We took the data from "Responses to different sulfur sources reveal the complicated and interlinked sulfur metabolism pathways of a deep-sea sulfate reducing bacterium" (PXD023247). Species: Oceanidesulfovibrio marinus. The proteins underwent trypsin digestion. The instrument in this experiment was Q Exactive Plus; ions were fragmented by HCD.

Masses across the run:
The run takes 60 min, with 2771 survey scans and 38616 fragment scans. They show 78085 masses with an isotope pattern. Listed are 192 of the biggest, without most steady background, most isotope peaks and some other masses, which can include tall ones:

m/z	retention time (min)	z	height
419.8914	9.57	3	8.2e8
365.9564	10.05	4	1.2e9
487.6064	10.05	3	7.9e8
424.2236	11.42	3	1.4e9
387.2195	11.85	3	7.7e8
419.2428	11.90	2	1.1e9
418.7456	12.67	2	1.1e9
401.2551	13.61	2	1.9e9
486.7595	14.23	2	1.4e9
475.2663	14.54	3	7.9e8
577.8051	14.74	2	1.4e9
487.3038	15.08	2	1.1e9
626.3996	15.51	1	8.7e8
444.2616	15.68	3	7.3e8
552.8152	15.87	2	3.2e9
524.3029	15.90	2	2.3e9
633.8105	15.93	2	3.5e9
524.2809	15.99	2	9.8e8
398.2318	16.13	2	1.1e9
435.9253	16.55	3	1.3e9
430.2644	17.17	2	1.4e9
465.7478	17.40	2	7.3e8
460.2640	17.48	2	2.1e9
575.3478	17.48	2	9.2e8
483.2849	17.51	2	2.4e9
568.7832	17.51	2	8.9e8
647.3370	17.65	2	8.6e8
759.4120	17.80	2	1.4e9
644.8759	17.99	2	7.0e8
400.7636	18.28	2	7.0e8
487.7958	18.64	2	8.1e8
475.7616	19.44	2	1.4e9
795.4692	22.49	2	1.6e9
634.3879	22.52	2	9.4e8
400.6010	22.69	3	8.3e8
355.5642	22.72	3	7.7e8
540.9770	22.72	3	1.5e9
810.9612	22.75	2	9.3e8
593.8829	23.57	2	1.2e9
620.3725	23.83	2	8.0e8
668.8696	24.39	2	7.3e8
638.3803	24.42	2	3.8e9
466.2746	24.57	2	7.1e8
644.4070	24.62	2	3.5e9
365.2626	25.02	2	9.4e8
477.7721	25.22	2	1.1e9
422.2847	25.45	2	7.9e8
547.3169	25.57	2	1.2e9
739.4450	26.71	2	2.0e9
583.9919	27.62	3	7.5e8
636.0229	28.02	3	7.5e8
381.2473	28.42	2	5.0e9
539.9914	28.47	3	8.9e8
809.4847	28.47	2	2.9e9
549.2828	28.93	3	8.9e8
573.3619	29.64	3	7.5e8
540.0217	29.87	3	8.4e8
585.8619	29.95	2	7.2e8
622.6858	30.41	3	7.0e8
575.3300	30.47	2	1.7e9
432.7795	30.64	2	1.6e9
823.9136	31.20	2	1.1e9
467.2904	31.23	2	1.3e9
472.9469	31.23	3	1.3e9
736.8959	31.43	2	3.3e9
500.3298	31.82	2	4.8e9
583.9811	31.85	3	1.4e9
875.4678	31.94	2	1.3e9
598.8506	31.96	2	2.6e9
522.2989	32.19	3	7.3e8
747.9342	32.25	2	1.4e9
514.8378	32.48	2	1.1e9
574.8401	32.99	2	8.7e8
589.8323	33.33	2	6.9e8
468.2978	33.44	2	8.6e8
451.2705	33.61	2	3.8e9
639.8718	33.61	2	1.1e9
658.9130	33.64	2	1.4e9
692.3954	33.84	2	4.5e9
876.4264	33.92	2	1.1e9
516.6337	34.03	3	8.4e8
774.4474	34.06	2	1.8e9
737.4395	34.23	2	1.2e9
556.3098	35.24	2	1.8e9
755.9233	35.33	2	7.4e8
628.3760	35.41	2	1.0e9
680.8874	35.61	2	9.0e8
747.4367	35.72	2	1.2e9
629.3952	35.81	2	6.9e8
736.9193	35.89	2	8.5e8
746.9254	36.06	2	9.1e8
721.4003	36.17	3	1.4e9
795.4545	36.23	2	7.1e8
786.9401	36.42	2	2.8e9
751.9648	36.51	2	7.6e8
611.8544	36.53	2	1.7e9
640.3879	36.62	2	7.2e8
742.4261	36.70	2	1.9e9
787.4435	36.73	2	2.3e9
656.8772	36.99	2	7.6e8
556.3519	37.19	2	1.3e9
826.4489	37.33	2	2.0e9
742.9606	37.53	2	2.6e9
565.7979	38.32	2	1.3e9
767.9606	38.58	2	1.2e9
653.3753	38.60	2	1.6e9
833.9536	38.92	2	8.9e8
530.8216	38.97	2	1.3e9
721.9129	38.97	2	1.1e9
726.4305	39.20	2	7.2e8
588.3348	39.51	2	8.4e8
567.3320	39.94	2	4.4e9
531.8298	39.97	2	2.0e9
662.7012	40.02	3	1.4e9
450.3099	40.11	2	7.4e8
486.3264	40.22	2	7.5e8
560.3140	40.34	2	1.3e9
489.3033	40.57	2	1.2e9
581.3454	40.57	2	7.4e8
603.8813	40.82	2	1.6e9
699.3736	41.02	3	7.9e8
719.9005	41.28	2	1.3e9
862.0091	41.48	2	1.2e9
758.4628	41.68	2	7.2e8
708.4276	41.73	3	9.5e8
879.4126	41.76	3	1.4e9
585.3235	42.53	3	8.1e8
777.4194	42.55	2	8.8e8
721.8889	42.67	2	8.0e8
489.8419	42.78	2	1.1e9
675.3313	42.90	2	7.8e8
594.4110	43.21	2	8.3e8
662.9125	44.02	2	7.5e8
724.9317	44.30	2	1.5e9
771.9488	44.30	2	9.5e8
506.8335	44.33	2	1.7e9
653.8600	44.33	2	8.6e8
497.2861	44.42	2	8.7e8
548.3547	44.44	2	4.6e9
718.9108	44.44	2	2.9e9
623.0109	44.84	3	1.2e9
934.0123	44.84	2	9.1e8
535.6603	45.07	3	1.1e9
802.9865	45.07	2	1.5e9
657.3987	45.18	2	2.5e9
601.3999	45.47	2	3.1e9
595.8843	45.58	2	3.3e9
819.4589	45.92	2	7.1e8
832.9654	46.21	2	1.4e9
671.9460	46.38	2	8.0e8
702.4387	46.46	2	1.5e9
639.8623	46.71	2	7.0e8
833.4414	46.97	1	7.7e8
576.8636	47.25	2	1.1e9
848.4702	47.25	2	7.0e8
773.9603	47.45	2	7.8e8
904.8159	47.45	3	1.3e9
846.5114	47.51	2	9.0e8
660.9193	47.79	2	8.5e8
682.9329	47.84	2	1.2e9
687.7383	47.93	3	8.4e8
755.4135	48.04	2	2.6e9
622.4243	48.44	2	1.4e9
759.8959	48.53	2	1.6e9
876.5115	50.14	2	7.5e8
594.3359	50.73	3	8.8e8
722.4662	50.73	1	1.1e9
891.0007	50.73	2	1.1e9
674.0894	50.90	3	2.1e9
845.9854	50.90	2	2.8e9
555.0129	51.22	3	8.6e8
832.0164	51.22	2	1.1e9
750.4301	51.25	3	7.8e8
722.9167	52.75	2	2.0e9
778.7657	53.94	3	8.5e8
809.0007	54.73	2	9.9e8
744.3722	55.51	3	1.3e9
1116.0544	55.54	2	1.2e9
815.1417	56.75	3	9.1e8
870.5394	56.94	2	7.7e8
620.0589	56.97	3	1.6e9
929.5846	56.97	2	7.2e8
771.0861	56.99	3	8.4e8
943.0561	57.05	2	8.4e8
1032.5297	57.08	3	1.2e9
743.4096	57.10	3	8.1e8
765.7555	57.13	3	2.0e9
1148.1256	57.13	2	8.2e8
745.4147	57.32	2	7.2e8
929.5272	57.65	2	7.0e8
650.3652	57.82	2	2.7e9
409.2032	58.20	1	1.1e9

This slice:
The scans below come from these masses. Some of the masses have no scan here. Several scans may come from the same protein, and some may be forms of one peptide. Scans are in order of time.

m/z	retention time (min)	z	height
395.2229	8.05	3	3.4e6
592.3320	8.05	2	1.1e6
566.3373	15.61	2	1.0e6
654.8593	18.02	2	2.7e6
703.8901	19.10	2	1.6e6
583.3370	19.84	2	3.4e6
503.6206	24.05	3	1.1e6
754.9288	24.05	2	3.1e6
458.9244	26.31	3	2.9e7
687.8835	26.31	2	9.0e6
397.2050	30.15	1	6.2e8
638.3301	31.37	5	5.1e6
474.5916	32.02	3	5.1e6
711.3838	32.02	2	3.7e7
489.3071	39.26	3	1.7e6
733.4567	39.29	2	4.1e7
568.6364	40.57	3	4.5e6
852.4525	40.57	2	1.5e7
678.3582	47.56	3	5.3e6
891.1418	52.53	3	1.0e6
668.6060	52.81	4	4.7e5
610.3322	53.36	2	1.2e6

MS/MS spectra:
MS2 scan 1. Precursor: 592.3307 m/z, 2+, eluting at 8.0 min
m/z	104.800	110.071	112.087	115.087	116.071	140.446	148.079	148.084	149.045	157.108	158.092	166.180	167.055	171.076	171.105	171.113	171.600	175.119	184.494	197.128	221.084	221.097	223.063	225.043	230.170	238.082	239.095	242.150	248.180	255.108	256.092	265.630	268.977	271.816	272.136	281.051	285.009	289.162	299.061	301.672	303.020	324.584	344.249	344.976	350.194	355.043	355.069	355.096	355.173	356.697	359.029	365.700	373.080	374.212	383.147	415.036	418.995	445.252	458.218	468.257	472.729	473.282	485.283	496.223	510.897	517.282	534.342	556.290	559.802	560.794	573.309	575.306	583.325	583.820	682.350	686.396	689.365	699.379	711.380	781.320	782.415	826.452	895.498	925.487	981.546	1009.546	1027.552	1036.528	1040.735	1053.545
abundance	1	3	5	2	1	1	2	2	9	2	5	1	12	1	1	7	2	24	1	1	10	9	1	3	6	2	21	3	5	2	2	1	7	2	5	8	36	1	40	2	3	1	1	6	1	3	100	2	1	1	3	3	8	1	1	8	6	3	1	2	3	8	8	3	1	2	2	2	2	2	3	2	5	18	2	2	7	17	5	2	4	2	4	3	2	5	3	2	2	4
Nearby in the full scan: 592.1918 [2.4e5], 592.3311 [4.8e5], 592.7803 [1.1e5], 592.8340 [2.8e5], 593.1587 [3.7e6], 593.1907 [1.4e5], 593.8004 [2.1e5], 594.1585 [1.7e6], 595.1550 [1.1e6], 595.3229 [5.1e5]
Matched peaks:
112.09  imm. R-NH3
157.11  y1-H2O
158.09  y1-NH3
171.11  b2
175.12  y1
242.15  b3
272.14  y2-NH3
289.16  y2
350.19  y6++
468.26  b5-NH3
473.28  y4
485.28  b5
583.33  p-H2O++
583.82  p-NH3++
682.35  y6-NH3
699.38  y6
711.38  b7
782.42  b8
895.50  b9
925.49  y8-NH3
981.55  a10
1009.55  b10
1053.55  y10-NH3
Potential peptides: {"LGASRPEALNR": 0.99}

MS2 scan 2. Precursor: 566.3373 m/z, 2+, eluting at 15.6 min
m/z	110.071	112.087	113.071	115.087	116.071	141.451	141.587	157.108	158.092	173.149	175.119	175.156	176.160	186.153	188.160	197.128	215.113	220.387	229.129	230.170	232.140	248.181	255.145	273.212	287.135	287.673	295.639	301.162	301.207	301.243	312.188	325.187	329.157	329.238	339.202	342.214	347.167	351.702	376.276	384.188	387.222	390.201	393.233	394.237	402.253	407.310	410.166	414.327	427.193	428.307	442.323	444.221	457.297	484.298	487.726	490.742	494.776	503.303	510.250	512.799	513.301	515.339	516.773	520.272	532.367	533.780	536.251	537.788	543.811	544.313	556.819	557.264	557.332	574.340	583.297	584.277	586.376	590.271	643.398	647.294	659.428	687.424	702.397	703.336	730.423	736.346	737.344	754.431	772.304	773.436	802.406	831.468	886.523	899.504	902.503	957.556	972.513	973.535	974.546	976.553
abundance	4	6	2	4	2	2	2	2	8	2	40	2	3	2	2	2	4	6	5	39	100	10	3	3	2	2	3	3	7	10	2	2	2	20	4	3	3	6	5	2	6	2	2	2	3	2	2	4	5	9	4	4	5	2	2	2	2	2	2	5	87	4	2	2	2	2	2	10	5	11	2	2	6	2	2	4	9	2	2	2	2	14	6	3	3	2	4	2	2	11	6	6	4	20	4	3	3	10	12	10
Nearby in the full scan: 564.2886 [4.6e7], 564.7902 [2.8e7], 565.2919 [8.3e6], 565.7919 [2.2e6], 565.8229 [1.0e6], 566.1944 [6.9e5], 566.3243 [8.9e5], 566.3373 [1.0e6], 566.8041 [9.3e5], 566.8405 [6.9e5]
Matched peaks:
112.09  imm. R-NH3
157.11  y1-H2O
158.09  y1-NH3
175.12  y1
229.13  y2-NH3
230.17  tag ion
273.21  a1
301.21  b1
342.21  y3-NH3
402.25  b2
503.30  b3
557.33  p-H2O++
574.34  b4
702.40  b5
730.42  y7
773.44  b6
831.47  y8
886.52  b7
957.56  b8
Potential peptides: {"(tmt)-ATTAQALAR": 0.99}

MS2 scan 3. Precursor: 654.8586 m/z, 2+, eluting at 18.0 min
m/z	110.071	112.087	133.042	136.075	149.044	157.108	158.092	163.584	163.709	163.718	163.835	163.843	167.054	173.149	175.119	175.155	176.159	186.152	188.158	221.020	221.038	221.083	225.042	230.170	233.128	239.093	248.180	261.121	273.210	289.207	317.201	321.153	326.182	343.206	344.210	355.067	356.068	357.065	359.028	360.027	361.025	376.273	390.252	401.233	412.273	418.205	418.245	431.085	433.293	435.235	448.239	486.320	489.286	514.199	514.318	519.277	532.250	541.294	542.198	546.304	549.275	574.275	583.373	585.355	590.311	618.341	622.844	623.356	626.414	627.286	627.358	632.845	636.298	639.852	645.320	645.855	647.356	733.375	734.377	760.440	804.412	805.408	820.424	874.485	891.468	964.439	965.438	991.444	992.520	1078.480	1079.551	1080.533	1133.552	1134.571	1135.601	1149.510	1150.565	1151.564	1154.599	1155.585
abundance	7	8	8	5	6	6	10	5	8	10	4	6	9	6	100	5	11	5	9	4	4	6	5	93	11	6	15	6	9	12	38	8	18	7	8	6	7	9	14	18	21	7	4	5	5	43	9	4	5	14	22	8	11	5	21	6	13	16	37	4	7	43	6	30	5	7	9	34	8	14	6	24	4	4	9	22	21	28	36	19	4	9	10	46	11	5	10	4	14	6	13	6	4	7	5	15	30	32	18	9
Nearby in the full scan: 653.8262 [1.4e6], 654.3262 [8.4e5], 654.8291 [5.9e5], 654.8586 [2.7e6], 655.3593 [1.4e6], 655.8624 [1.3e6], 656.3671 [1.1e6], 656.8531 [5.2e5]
Matched peaks:
112.09  imm. R-NH3
136.08  imm. Y
157.11  y1-H2O
158.09  y1-NH3
175.12  y1
230.17  tag ion
289.21  a1
317.20  b1
321.15  y2-NH3
390.25  a2
418.21  y3-NH3
418.25  b2
435.24  y3
489.29  b3
532.25  y4-NH3
546.30  b4
549.28  y4
645.86  p-H2O++
647.36  b5
760.44  b6
820.42  y7
874.49  b7
891.47  y8
992.52  y9
Potential peptides: {"(tmt)-STAGTINPYR": 0.99}

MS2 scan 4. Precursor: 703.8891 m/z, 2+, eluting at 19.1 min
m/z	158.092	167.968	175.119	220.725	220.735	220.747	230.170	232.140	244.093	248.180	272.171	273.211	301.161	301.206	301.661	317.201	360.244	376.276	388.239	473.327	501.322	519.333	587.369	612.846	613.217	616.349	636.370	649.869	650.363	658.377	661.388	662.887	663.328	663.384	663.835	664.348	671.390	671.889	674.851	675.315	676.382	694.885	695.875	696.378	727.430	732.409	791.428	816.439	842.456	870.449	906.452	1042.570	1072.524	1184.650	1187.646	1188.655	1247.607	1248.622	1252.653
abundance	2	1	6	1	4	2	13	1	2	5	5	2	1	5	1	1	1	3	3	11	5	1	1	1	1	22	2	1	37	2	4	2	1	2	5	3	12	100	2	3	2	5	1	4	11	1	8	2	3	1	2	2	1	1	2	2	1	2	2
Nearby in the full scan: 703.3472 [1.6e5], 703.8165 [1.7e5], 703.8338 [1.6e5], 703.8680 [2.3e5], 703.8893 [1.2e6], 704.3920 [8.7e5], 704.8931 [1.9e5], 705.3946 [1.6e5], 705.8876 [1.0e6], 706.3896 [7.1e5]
Matched peaks:
230.17  tag ion
273.21  a1
301.21  b1
360.24  a2
376.28  y1
388.24  b2
473.33  y2
501.32  b3
587.37  y3
616.35  b4
671.89  p-CH4SO++
694.89  p-H2O++
727.43  y5-CH4SO
791.43  y5
842.46  y6-CH4SO
870.45  b7-CH4SO
906.45  y6
1042.57  y8-CH4SO
Potential peptides: {"(tmt)-ASLN(deam)GM(ox)NPK(tmt)": 0.99}

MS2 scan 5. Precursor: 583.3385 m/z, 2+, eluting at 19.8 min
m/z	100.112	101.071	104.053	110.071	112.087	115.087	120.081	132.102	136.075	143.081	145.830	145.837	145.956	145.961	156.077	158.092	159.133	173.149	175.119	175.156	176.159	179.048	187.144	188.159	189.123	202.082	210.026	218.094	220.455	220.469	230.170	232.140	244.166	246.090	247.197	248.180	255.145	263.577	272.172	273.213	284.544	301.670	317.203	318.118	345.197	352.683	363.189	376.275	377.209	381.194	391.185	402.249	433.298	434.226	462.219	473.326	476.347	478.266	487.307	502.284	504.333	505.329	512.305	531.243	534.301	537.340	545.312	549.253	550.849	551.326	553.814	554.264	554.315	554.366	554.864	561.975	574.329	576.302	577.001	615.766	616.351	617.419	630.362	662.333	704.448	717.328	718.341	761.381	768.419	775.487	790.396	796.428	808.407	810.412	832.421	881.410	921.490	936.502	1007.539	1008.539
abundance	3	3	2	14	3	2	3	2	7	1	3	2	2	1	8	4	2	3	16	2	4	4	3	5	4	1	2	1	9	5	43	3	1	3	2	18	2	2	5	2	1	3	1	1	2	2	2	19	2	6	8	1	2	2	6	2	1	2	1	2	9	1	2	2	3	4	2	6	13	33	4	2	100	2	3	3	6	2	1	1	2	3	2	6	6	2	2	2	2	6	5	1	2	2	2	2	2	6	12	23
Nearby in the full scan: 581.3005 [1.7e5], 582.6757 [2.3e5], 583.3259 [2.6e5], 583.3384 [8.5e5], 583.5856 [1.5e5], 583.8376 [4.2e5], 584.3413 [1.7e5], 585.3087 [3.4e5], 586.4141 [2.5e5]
Matched peaks:
104.05  imm. M
230.17  tag ion
376.28  y1
377.21  b1
433.30  y2
487.31  y3-NH3
504.33  y3
531.24  b3-H2O
549.25  b3
574.33  p-H2O++
617.42  y4
662.33  b4
790.40  b6
Potential peptides: {"(tmt)-M(ox)DGLAGK(tmt)": 0.65, "other": 0.35}

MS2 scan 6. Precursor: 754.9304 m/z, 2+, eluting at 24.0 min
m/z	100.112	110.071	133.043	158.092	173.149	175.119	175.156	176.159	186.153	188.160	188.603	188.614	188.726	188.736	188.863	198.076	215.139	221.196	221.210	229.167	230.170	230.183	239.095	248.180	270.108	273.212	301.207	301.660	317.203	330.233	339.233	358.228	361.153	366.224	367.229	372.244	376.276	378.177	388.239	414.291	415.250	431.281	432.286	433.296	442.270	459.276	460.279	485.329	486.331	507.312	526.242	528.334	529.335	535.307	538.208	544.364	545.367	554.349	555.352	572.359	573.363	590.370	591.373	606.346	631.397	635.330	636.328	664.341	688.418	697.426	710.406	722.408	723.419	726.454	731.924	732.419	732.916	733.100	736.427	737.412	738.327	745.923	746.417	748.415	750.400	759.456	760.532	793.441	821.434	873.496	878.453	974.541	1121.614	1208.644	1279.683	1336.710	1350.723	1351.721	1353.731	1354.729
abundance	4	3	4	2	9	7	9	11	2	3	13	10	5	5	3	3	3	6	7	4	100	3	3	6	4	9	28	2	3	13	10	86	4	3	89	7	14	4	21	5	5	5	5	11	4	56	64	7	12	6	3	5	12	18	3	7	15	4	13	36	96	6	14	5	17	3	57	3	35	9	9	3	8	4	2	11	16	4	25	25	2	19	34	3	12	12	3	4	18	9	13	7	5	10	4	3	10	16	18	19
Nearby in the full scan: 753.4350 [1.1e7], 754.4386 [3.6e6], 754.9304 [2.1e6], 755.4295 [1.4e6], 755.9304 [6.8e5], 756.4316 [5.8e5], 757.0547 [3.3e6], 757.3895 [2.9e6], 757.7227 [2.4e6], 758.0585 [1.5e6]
Matched peaks:
230.17  tag ion
273.21  a1
301.21  b1
376.28  y1
388.24  b2
433.30  y2
507.31  a3
535.31  b3
631.40  y4
688.42  y5
745.92  p-H2O++
746.42  p-NH3++
750.40  b5
759.46  y6
793.44  a6
821.43  b6
873.50  y7
878.45  b7
974.54  y8
1121.61  y9
1208.64  y10
Potential peptides: {"(tmt)-ASFTNAGPTGK(tmt)": 0.99}

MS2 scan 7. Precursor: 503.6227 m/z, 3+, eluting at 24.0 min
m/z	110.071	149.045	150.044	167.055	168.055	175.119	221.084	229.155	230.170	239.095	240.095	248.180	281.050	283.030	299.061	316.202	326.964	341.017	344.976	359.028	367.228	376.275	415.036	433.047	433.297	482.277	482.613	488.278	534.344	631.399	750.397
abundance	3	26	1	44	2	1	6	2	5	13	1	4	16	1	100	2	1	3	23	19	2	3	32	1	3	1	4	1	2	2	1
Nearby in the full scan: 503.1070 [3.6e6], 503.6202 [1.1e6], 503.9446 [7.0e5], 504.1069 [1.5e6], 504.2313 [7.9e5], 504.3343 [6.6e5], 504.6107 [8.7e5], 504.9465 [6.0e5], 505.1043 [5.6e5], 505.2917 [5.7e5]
The same neutral mass as scan 6, at another charge and at about the same time. Recurring here: scan 6's b5, y1, y2 and y4.
Matched peaks:
230.17  tag ion
316.20  y4++
376.28  y1
433.30  y2
534.34  y3
631.40  y4
750.40  b5
Potential peptides: {"(tmt)-ASFTNAGPTGK(tmt)": 0.85, "other": 0.15}

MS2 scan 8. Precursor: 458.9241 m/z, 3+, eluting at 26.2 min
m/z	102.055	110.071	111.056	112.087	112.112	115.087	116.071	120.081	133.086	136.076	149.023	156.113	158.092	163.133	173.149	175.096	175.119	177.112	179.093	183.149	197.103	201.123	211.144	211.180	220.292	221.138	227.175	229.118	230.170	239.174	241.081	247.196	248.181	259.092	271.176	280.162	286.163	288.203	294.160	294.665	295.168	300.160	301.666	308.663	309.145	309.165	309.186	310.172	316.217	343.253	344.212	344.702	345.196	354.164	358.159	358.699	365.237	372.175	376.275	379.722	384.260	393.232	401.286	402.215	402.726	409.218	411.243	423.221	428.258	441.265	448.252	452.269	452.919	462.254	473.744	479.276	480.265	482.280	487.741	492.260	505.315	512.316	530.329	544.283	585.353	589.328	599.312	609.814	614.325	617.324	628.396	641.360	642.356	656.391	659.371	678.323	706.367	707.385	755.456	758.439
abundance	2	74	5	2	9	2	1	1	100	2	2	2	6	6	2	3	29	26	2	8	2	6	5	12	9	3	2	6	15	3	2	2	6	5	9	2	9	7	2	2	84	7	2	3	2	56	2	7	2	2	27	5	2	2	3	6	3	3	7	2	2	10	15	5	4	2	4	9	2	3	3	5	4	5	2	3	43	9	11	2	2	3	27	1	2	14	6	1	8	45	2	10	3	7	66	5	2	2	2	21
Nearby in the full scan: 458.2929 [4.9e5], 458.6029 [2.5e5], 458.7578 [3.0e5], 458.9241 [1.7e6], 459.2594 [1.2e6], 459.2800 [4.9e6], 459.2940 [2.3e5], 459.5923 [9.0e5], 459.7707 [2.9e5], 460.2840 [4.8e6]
Matched peaks:
102.06  imm. E
110.07  imm. H
112.09  imm. R-NH3
136.08  imm. Y
158.09  y1-NH3
175.12  y1
201.12  int(VE-CO)
227.18  int(IL)
229.12  int(VE)
230.17  tag ion
241.08  int(EE-H2O)
259.09  int(EE)
271.18  y2-NH3
288.20  y2
300.16  b3-H2O++
309.17  b3++
354.16  int(EEI-H2O)
358.16  int(VEE)
358.70  b4++
365.24  a1
372.18  int(EEI)
379.72  y6++
384.26  y3-NH3
393.23  b1
401.29  y3
423.22  b5++
448.25  y7++
452.27  a2
452.92  p-H2O+++
462.25  b2-H2O
480.27  b2
487.74  b6++
512.32  y4-H2O
530.33  y4
544.28  b7++
589.33  a3
599.31  b3-H2O
617.32  b3
641.36  y5-H2O
659.37  y5
758.44  y6
Potential peptides: {"(tmt)-YSHVEEILR": 0.99}

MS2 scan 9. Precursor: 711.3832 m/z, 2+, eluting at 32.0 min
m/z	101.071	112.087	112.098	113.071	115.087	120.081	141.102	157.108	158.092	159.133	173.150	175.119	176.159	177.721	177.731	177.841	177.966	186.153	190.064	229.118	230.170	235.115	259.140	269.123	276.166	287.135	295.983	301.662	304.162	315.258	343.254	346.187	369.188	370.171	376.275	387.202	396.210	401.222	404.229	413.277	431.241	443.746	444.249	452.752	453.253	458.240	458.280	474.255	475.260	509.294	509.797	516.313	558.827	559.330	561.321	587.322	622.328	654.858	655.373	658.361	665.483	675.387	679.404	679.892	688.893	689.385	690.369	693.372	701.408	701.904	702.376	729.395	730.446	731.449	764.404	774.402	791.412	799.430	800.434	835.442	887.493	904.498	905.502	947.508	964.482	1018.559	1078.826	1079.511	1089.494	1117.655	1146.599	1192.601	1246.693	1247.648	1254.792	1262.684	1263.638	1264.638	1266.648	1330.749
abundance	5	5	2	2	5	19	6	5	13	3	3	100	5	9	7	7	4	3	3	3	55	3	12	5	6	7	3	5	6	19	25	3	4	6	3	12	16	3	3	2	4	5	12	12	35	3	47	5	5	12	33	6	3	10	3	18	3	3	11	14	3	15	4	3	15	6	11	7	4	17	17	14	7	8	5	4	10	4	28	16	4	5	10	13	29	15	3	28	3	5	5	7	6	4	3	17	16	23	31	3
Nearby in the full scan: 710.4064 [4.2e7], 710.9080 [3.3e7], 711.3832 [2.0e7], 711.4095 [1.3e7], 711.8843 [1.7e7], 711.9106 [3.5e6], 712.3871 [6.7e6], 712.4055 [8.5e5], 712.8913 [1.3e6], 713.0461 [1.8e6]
Matched peaks:
101.07  imm. Q
112.09  imm. R-NH3
120.08  imm. F
157.11  y1-H2O
158.09  y1-NH3
175.12  y1
230.17  tag ion
259.14  y2-NH3
276.17  y2
315.26  a1
343.25  b1
387.20  y3-NH3
404.23  y3
458.24  y4-NH3
458.28  b2
475.26  y4
559.33  a3
587.32  b3
622.33  y5
658.36  b4
693.37  y6
702.38  p-H2O++
729.40  b5
764.40  y7
800.43  b6
835.44  y8
947.51  b7
964.48  y9
1079.51  y10
1146.60  b9
1247.65  b10
Potential peptides: {"(tmt)-IDEAAAFAQTR": 0.99}

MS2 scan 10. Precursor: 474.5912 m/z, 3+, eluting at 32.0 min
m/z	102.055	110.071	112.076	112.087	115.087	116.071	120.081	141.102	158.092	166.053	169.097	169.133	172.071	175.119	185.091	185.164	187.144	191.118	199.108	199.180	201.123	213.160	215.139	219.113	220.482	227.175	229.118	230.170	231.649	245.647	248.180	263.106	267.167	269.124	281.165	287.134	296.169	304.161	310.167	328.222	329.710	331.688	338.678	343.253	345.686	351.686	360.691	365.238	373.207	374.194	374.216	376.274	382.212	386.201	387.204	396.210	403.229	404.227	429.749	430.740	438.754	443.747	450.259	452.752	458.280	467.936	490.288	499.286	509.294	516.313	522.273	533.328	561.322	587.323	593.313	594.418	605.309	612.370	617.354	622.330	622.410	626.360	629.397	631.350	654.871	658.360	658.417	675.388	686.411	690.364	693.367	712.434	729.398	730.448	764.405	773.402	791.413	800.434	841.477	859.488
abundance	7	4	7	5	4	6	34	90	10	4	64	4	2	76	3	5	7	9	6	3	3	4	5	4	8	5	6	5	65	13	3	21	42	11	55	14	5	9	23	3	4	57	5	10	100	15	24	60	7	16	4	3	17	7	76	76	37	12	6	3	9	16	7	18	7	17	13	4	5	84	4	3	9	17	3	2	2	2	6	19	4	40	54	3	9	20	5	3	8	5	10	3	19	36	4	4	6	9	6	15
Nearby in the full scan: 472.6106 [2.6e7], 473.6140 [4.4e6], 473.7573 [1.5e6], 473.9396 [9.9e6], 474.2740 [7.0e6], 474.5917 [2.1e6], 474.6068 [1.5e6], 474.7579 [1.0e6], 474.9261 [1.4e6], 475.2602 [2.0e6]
Same neutral mass as scan 9, at another charge and at about the same time. Shared peaks include that scan's b4, b5, b6, y1, y3, y5, y6 and y7.
Matched peaks:
102.06  imm. E
112.09  imm. R-NH3
120.08  imm. F
158.09  y1-NH3
175.12  y1
230.17  tag ion
338.68  y6-NH3++
343.25  b1
374.19  y7-NH3++
404.23  y3
458.28  b2
587.32  b3
605.31  y5-NH3
622.33  y5
658.36  b4
693.37  y6
729.40  b5
764.41  y7
800.43  b6
Potential peptides: {"(tmt)-IDEAAAFAQTR": 0.99}

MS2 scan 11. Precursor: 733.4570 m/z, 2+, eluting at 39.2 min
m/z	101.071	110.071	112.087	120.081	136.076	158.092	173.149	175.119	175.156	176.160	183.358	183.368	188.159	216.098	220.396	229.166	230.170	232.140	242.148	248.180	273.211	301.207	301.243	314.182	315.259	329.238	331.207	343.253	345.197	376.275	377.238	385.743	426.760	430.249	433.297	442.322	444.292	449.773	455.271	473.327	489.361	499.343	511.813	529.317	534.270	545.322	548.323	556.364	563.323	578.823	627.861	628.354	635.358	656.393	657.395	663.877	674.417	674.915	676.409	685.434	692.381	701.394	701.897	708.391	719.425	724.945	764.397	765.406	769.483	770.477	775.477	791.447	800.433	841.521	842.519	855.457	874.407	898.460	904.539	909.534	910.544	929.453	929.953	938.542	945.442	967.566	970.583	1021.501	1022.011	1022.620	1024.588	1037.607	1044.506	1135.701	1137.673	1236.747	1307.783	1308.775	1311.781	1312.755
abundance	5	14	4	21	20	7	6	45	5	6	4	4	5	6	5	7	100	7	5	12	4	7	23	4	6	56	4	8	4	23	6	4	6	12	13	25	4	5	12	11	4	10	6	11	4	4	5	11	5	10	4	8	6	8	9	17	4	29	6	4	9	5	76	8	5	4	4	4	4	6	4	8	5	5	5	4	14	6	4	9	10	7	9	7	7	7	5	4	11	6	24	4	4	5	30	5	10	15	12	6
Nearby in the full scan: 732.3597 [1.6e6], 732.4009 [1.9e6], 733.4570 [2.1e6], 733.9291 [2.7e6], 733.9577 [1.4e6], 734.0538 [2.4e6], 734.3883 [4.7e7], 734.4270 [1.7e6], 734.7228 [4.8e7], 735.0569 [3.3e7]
Matched peaks:
101.07  imm. Q
112.09  imm. R-NH3
158.09  y1-NH3
175.12  y1
230.17  tag ion
232.14  y2
242.15  int(AGI)
301.24  a1
314.18  y3-NH3
329.24  b1
331.21  y3
442.32  b2
444.29  y4
499.34  b3
556.36  b4
685.43  y7
724.95  p-NH3++
909.53  b8
910.54  y9
967.57  y10
1022.62  b9
1024.59  y11
1135.70  b10
1137.67  y12
Potential peptides: {"(tmt)-VLGGPQAGIIVGR": 0.99}

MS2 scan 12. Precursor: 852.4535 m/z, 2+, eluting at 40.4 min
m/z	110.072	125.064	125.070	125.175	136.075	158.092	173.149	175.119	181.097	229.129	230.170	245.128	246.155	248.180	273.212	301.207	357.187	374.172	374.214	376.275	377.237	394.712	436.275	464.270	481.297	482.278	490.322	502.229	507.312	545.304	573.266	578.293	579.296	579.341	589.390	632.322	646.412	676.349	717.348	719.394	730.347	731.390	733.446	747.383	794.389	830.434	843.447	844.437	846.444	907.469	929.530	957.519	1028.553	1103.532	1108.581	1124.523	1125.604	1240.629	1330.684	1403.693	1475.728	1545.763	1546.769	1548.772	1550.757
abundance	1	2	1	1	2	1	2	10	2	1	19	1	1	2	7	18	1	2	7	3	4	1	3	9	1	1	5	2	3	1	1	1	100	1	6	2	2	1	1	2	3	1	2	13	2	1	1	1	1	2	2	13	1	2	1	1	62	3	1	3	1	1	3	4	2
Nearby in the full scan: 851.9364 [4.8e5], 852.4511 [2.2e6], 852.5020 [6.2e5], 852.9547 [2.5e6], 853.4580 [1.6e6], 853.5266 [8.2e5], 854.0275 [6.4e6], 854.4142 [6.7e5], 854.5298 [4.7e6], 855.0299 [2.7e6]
Matched peaks:
136.08  imm. Y
158.09  y1-NH3
175.12  y1
229.13  y2-NH3
230.17  tag ion
245.13  int(PF)
246.16  y2
273.21  a1
301.21  b1
357.19  y3-NH3
374.17  int(PFE)
374.21  y3
436.28  a2
464.27  b2
502.23  int(PFEQ)
573.27  int(PFEQA)
579.30  b3
676.35  b4
719.39  a5
730.35  y6-NH3
747.38  b5
843.45  p-H2O++
844.44  b6
929.53  a7
957.52  b7
1028.55  y9
1108.58  y10-NH3
1125.60  y10
1240.63  y11
1330.68  b10
1403.69  y12
Potential peptides: {"(tmt)-AYDPAPLPFEQAR": 0.99}

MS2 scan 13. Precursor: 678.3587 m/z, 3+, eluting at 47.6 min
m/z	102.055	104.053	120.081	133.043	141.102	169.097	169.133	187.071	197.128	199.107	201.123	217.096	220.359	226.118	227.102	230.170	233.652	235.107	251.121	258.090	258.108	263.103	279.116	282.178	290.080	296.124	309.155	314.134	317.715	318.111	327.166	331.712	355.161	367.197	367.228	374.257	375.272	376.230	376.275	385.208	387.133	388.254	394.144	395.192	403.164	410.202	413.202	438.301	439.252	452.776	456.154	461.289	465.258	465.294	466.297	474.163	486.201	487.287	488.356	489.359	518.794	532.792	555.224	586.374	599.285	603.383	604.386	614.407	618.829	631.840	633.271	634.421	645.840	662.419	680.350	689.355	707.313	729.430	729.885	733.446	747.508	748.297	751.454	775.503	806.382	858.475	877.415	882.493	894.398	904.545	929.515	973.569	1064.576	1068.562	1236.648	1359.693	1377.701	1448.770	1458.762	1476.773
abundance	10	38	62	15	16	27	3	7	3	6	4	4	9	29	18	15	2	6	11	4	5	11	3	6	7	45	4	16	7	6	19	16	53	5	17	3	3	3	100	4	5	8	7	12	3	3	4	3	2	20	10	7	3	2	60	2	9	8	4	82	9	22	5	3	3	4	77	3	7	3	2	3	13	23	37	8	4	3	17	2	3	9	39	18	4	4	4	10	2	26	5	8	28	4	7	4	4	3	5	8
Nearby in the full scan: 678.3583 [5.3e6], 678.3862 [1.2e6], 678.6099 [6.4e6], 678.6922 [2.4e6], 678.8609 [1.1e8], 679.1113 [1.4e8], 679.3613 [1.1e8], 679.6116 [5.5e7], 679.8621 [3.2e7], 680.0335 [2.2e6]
Matched peaks:
102.06  imm. E
133.04  imm. C(cam)
230.17  tag ion
614.41  b4
707.31  y6
729.43  b5
806.38  y7
858.48  b6
877.42  y8
929.52  b7
Potential peptides: {"(tmt)-SLLADEAVQAVTEAC(cam)AR": 0.90}
Probable co-eluting peptide: (tmt)-HVPVIEC(cam)PESVPAGEMFDIK(tmt) (4+), giving y1 376.28, b2 466.30, y2 489.36, y3 604.39, b4 662.42, y4 751.45, b5 775.50, y5 882.49, b6 904.55, b7 1064.58, y7 1068.56, y9 1236.65, b10 1377.70, b11 1476.77

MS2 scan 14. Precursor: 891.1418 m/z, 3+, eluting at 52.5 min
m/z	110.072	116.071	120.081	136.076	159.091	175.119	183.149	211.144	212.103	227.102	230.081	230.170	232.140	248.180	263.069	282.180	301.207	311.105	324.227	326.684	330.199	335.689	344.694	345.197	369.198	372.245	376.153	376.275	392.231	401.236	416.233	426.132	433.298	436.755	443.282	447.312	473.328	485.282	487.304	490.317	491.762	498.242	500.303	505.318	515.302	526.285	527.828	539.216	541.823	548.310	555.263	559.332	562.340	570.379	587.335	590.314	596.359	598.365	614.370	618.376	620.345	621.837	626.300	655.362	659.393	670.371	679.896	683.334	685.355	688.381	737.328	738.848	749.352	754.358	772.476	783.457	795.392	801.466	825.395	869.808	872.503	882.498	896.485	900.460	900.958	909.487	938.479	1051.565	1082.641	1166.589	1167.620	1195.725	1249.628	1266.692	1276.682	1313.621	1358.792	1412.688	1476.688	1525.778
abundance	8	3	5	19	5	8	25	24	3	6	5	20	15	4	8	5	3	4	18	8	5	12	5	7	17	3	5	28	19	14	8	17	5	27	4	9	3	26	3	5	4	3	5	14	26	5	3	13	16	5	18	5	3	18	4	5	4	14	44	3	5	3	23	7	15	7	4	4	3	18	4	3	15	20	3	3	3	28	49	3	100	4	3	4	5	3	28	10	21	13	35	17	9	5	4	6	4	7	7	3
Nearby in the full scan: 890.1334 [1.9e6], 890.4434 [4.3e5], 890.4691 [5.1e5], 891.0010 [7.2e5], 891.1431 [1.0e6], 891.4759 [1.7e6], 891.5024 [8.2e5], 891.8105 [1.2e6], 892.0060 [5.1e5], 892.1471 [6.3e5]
Matched peaks:
110.07  imm. H
136.08  imm. Y
175.12  y1
183.15  int(PI-CO)
211.14  int(PI)
230.17  tag ion
232.14  y2
263.07  int(M(ox)D)
282.18  int(LAP)
301.21  b1
311.11  int(YM(ox))
324.23  int(PIL)
369.20  y3
372.25  b2
376.15  int(M(ox)DL)
426.13  int(YM(ox)D)
498.24  y4
500.30  b3
526.29  y10++
539.22  int(LYM(ox)D)
555.26  y5
587.34  b4
626.30  y6
670.37  b5-H2O
688.38  b5
737.33  y7-NH3
738.85  y13++
749.35  int(PILYM(ox)D)
754.36  y7
783.46  b6-H2O
795.39  y14++
801.47  b6
825.40  y8
869.81  p-CH4SO+++
872.50  b7
900.46  y16++
900.96  y16++ isotope
938.48  y9
1051.57  y10
1082.64  b9
1166.59  y11
1195.73  b10
1249.63  y12-CH4SO
1313.62  y12
1358.79  b11
1412.69  y13-CH4SO
1476.69  y13
1525.78  y14-CH4SO
Potential peptides: {"(tmt)-AAQSTLAPILYM(ox)DLLAQAGEHGR": 0.99}
Probable co-eluting peptide: (tmt)-DAVVPFGFVDEK(tmt) (2+), giving y1 376.28, b2 416.23, y2 505.32, b3 515.30, b4 614.37, y3 620.35, y8 1167.62, y9 1266.69, b10 1276.68

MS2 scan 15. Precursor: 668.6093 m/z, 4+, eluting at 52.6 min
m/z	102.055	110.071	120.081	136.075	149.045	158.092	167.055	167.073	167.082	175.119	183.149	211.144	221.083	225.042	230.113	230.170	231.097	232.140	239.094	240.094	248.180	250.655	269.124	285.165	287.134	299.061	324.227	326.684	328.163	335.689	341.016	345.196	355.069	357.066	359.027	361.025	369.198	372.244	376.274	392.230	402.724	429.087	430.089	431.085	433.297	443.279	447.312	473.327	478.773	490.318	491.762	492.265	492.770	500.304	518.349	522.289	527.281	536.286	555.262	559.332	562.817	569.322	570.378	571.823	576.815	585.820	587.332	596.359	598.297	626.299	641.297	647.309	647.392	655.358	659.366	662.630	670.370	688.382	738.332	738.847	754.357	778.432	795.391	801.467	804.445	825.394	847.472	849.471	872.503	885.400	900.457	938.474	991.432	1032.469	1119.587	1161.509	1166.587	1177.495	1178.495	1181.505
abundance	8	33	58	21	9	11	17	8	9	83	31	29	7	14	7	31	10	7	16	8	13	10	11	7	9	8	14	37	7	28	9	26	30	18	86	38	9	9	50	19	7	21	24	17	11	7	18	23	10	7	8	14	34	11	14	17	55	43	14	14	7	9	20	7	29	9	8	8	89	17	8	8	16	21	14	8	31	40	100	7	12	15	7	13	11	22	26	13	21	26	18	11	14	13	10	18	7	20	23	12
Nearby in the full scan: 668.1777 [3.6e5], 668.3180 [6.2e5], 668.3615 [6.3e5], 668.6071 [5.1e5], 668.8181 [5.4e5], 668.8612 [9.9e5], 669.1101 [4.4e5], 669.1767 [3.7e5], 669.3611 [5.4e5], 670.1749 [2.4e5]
The same neutral mass as scan 14, in a different charge state and at about the same time. The peaks in common include scan 14's y6, y7, y8, y9, y11, y13++, y14++ and y16++.
Matched peaks:
102.06  imm. E
110.07  imm. H
136.08  imm. Y
158.09  y1-NH3
175.12  y1
230.17  tag ion
232.14  y2
269.12  int(AQS-H2O)
287.13  int(AQS)
324.23  int(PIL)
328.16  int(AQAG)
369.20  y3
372.24  b2
500.30  b3
555.26  y5
569.32  b4-H2O
587.33  b4
626.30  y6
670.37  b5-H2O
688.38  b5
738.85  y13++
754.36  y7
795.39  y14++
801.47  b6
825.39  y8
872.50  b7
900.46  y16++
938.47  y9
1166.59  y11
Potential peptides: {"(tmt)-AAQSTLAPILYM(ox)DLLAQAGEHGR": 0.99}
Probable co-eluting peptide: (tmt)-DFMDFFER (2+), giving b2 492.27, y4 598.30, b4 738.33, b5 885.40, y7 991.43, b6 1032.47, b7 1161.51

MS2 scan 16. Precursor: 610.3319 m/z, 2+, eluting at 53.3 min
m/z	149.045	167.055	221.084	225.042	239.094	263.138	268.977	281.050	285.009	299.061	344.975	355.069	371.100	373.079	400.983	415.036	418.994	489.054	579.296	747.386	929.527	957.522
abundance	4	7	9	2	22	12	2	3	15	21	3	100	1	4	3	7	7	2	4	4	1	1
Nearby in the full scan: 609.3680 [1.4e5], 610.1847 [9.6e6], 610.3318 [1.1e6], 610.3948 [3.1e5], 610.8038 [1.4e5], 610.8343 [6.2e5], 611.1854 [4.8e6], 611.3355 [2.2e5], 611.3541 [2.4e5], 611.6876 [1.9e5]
Compared with scan 12, the neutral mass is about 484.24 Da lighter. The peaks in common include scan 12's b3, b5 and b7.
Matched peaks:
263.14  y2
579.30  b3
747.39  b5
929.53  a7
957.52  b7
Potential peptides: {"(tmt)-AYDPAPLPF": 0.65, "other": 0.35}

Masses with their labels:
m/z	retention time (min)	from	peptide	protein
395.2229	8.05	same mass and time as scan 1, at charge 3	LGASRPEALNR	Tetratricopeptide repeat-containing protein (A0ABX6NLT9)
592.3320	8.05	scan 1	LGASRPEALNR	Tetratricopeptide repeat-containing protein (A0ABX6NLT9)
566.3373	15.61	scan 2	(tmt)-ATTAQALAR	Tetratricopeptide repeat-containing protein (A0ABX6NLT9)
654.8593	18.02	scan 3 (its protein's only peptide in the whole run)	(tmt)-STAGTINPYR	DUF115 domain-containing protein (A0ABX6NEL1) (rests on one peptide)
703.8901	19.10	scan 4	(tmt)-ASLN(deam)GM(ox)NPK(tmt)	Tetratricopeptide repeat-containing protein (A0ABX6NLT9)
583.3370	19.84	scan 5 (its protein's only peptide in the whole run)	(tmt)-M(ox)DGLAGK(tmt) (uncertain)	Uncharacterized protein (A0A6P1ZIP6), if the peptide is right (rests on one peptide)
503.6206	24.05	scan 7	(tmt)-ASFTNAGPTGK(tmt)	Tetratricopeptide repeat-containing protein (A0ABX6NLT9)
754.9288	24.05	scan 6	(tmt)-ASFTNAGPTGK(tmt)	Tetratricopeptide repeat-containing protein (A0ABX6NLT9)
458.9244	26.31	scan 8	(tmt)-YSHVEEILR	selA
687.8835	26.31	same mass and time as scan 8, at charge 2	(tmt)-YSHVEEILR	selA
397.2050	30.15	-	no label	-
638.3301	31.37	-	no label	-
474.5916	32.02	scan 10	(tmt)-IDEAAAFAQTR	Tetratricopeptide repeat-containing protein (A0ABX6NLT9)
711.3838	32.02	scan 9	(tmt)-IDEAAAFAQTR	Tetratricopeptide repeat-containing protein (A0ABX6NLT9)
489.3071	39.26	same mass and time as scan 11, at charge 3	(tmt)-VLGGPQAGIIVGR	selA
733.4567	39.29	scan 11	(tmt)-VLGGPQAGIIVGR	selA
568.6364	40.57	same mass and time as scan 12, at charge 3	(tmt)-AYDPAPLPFEQAR	Tetratricopeptide repeat-containing protein (A0ABX6NLT9)
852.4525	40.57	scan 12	(tmt)-AYDPAPLPFEQAR	Tetratricopeptide repeat-containing protein (A0ABX6NLT9)
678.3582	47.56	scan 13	(tmt)-SLLADEAVQAVTEAC(cam)AR	selA
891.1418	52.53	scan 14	(tmt)-AAQSTLAPILYM(ox)DLLAQAGEHGR	Tetratricopeptide repeat-containing protein (A0ABX6NLT9)
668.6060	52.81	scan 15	(tmt)-AAQSTLAPILYM(ox)DLLAQAGEHGR	Tetratricopeptide repeat-containing protein (A0ABX6NLT9)
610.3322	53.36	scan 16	(tmt)-AYDPAPLPF (uncertain)	Tetratricopeptide repeat-containing protein (A0ABX6NLT9), if the peptide is right

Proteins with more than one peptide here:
- Scans 1, 2, 4, 6, 7, 9, 10, 12, 14 and 15: 7 peptides of Tetratricopeptide repeat-containing protein (E8L03_17825, A0ABX6NLT9). These scans cover residues 32-42, 470-492, 748-756, 872-880, 918-928, 1001-1011 and 1211-1223 of its 1228 residues. Scan 16 may belong here too.
- Scans 8, 11 and 13: 3 peptides of L-seryl-tRNA(Sec) selenium transferase (selA, A0ABX6NFL0). These scans cover residues 99-115, 132-140 and 297-309 of its 470 residues.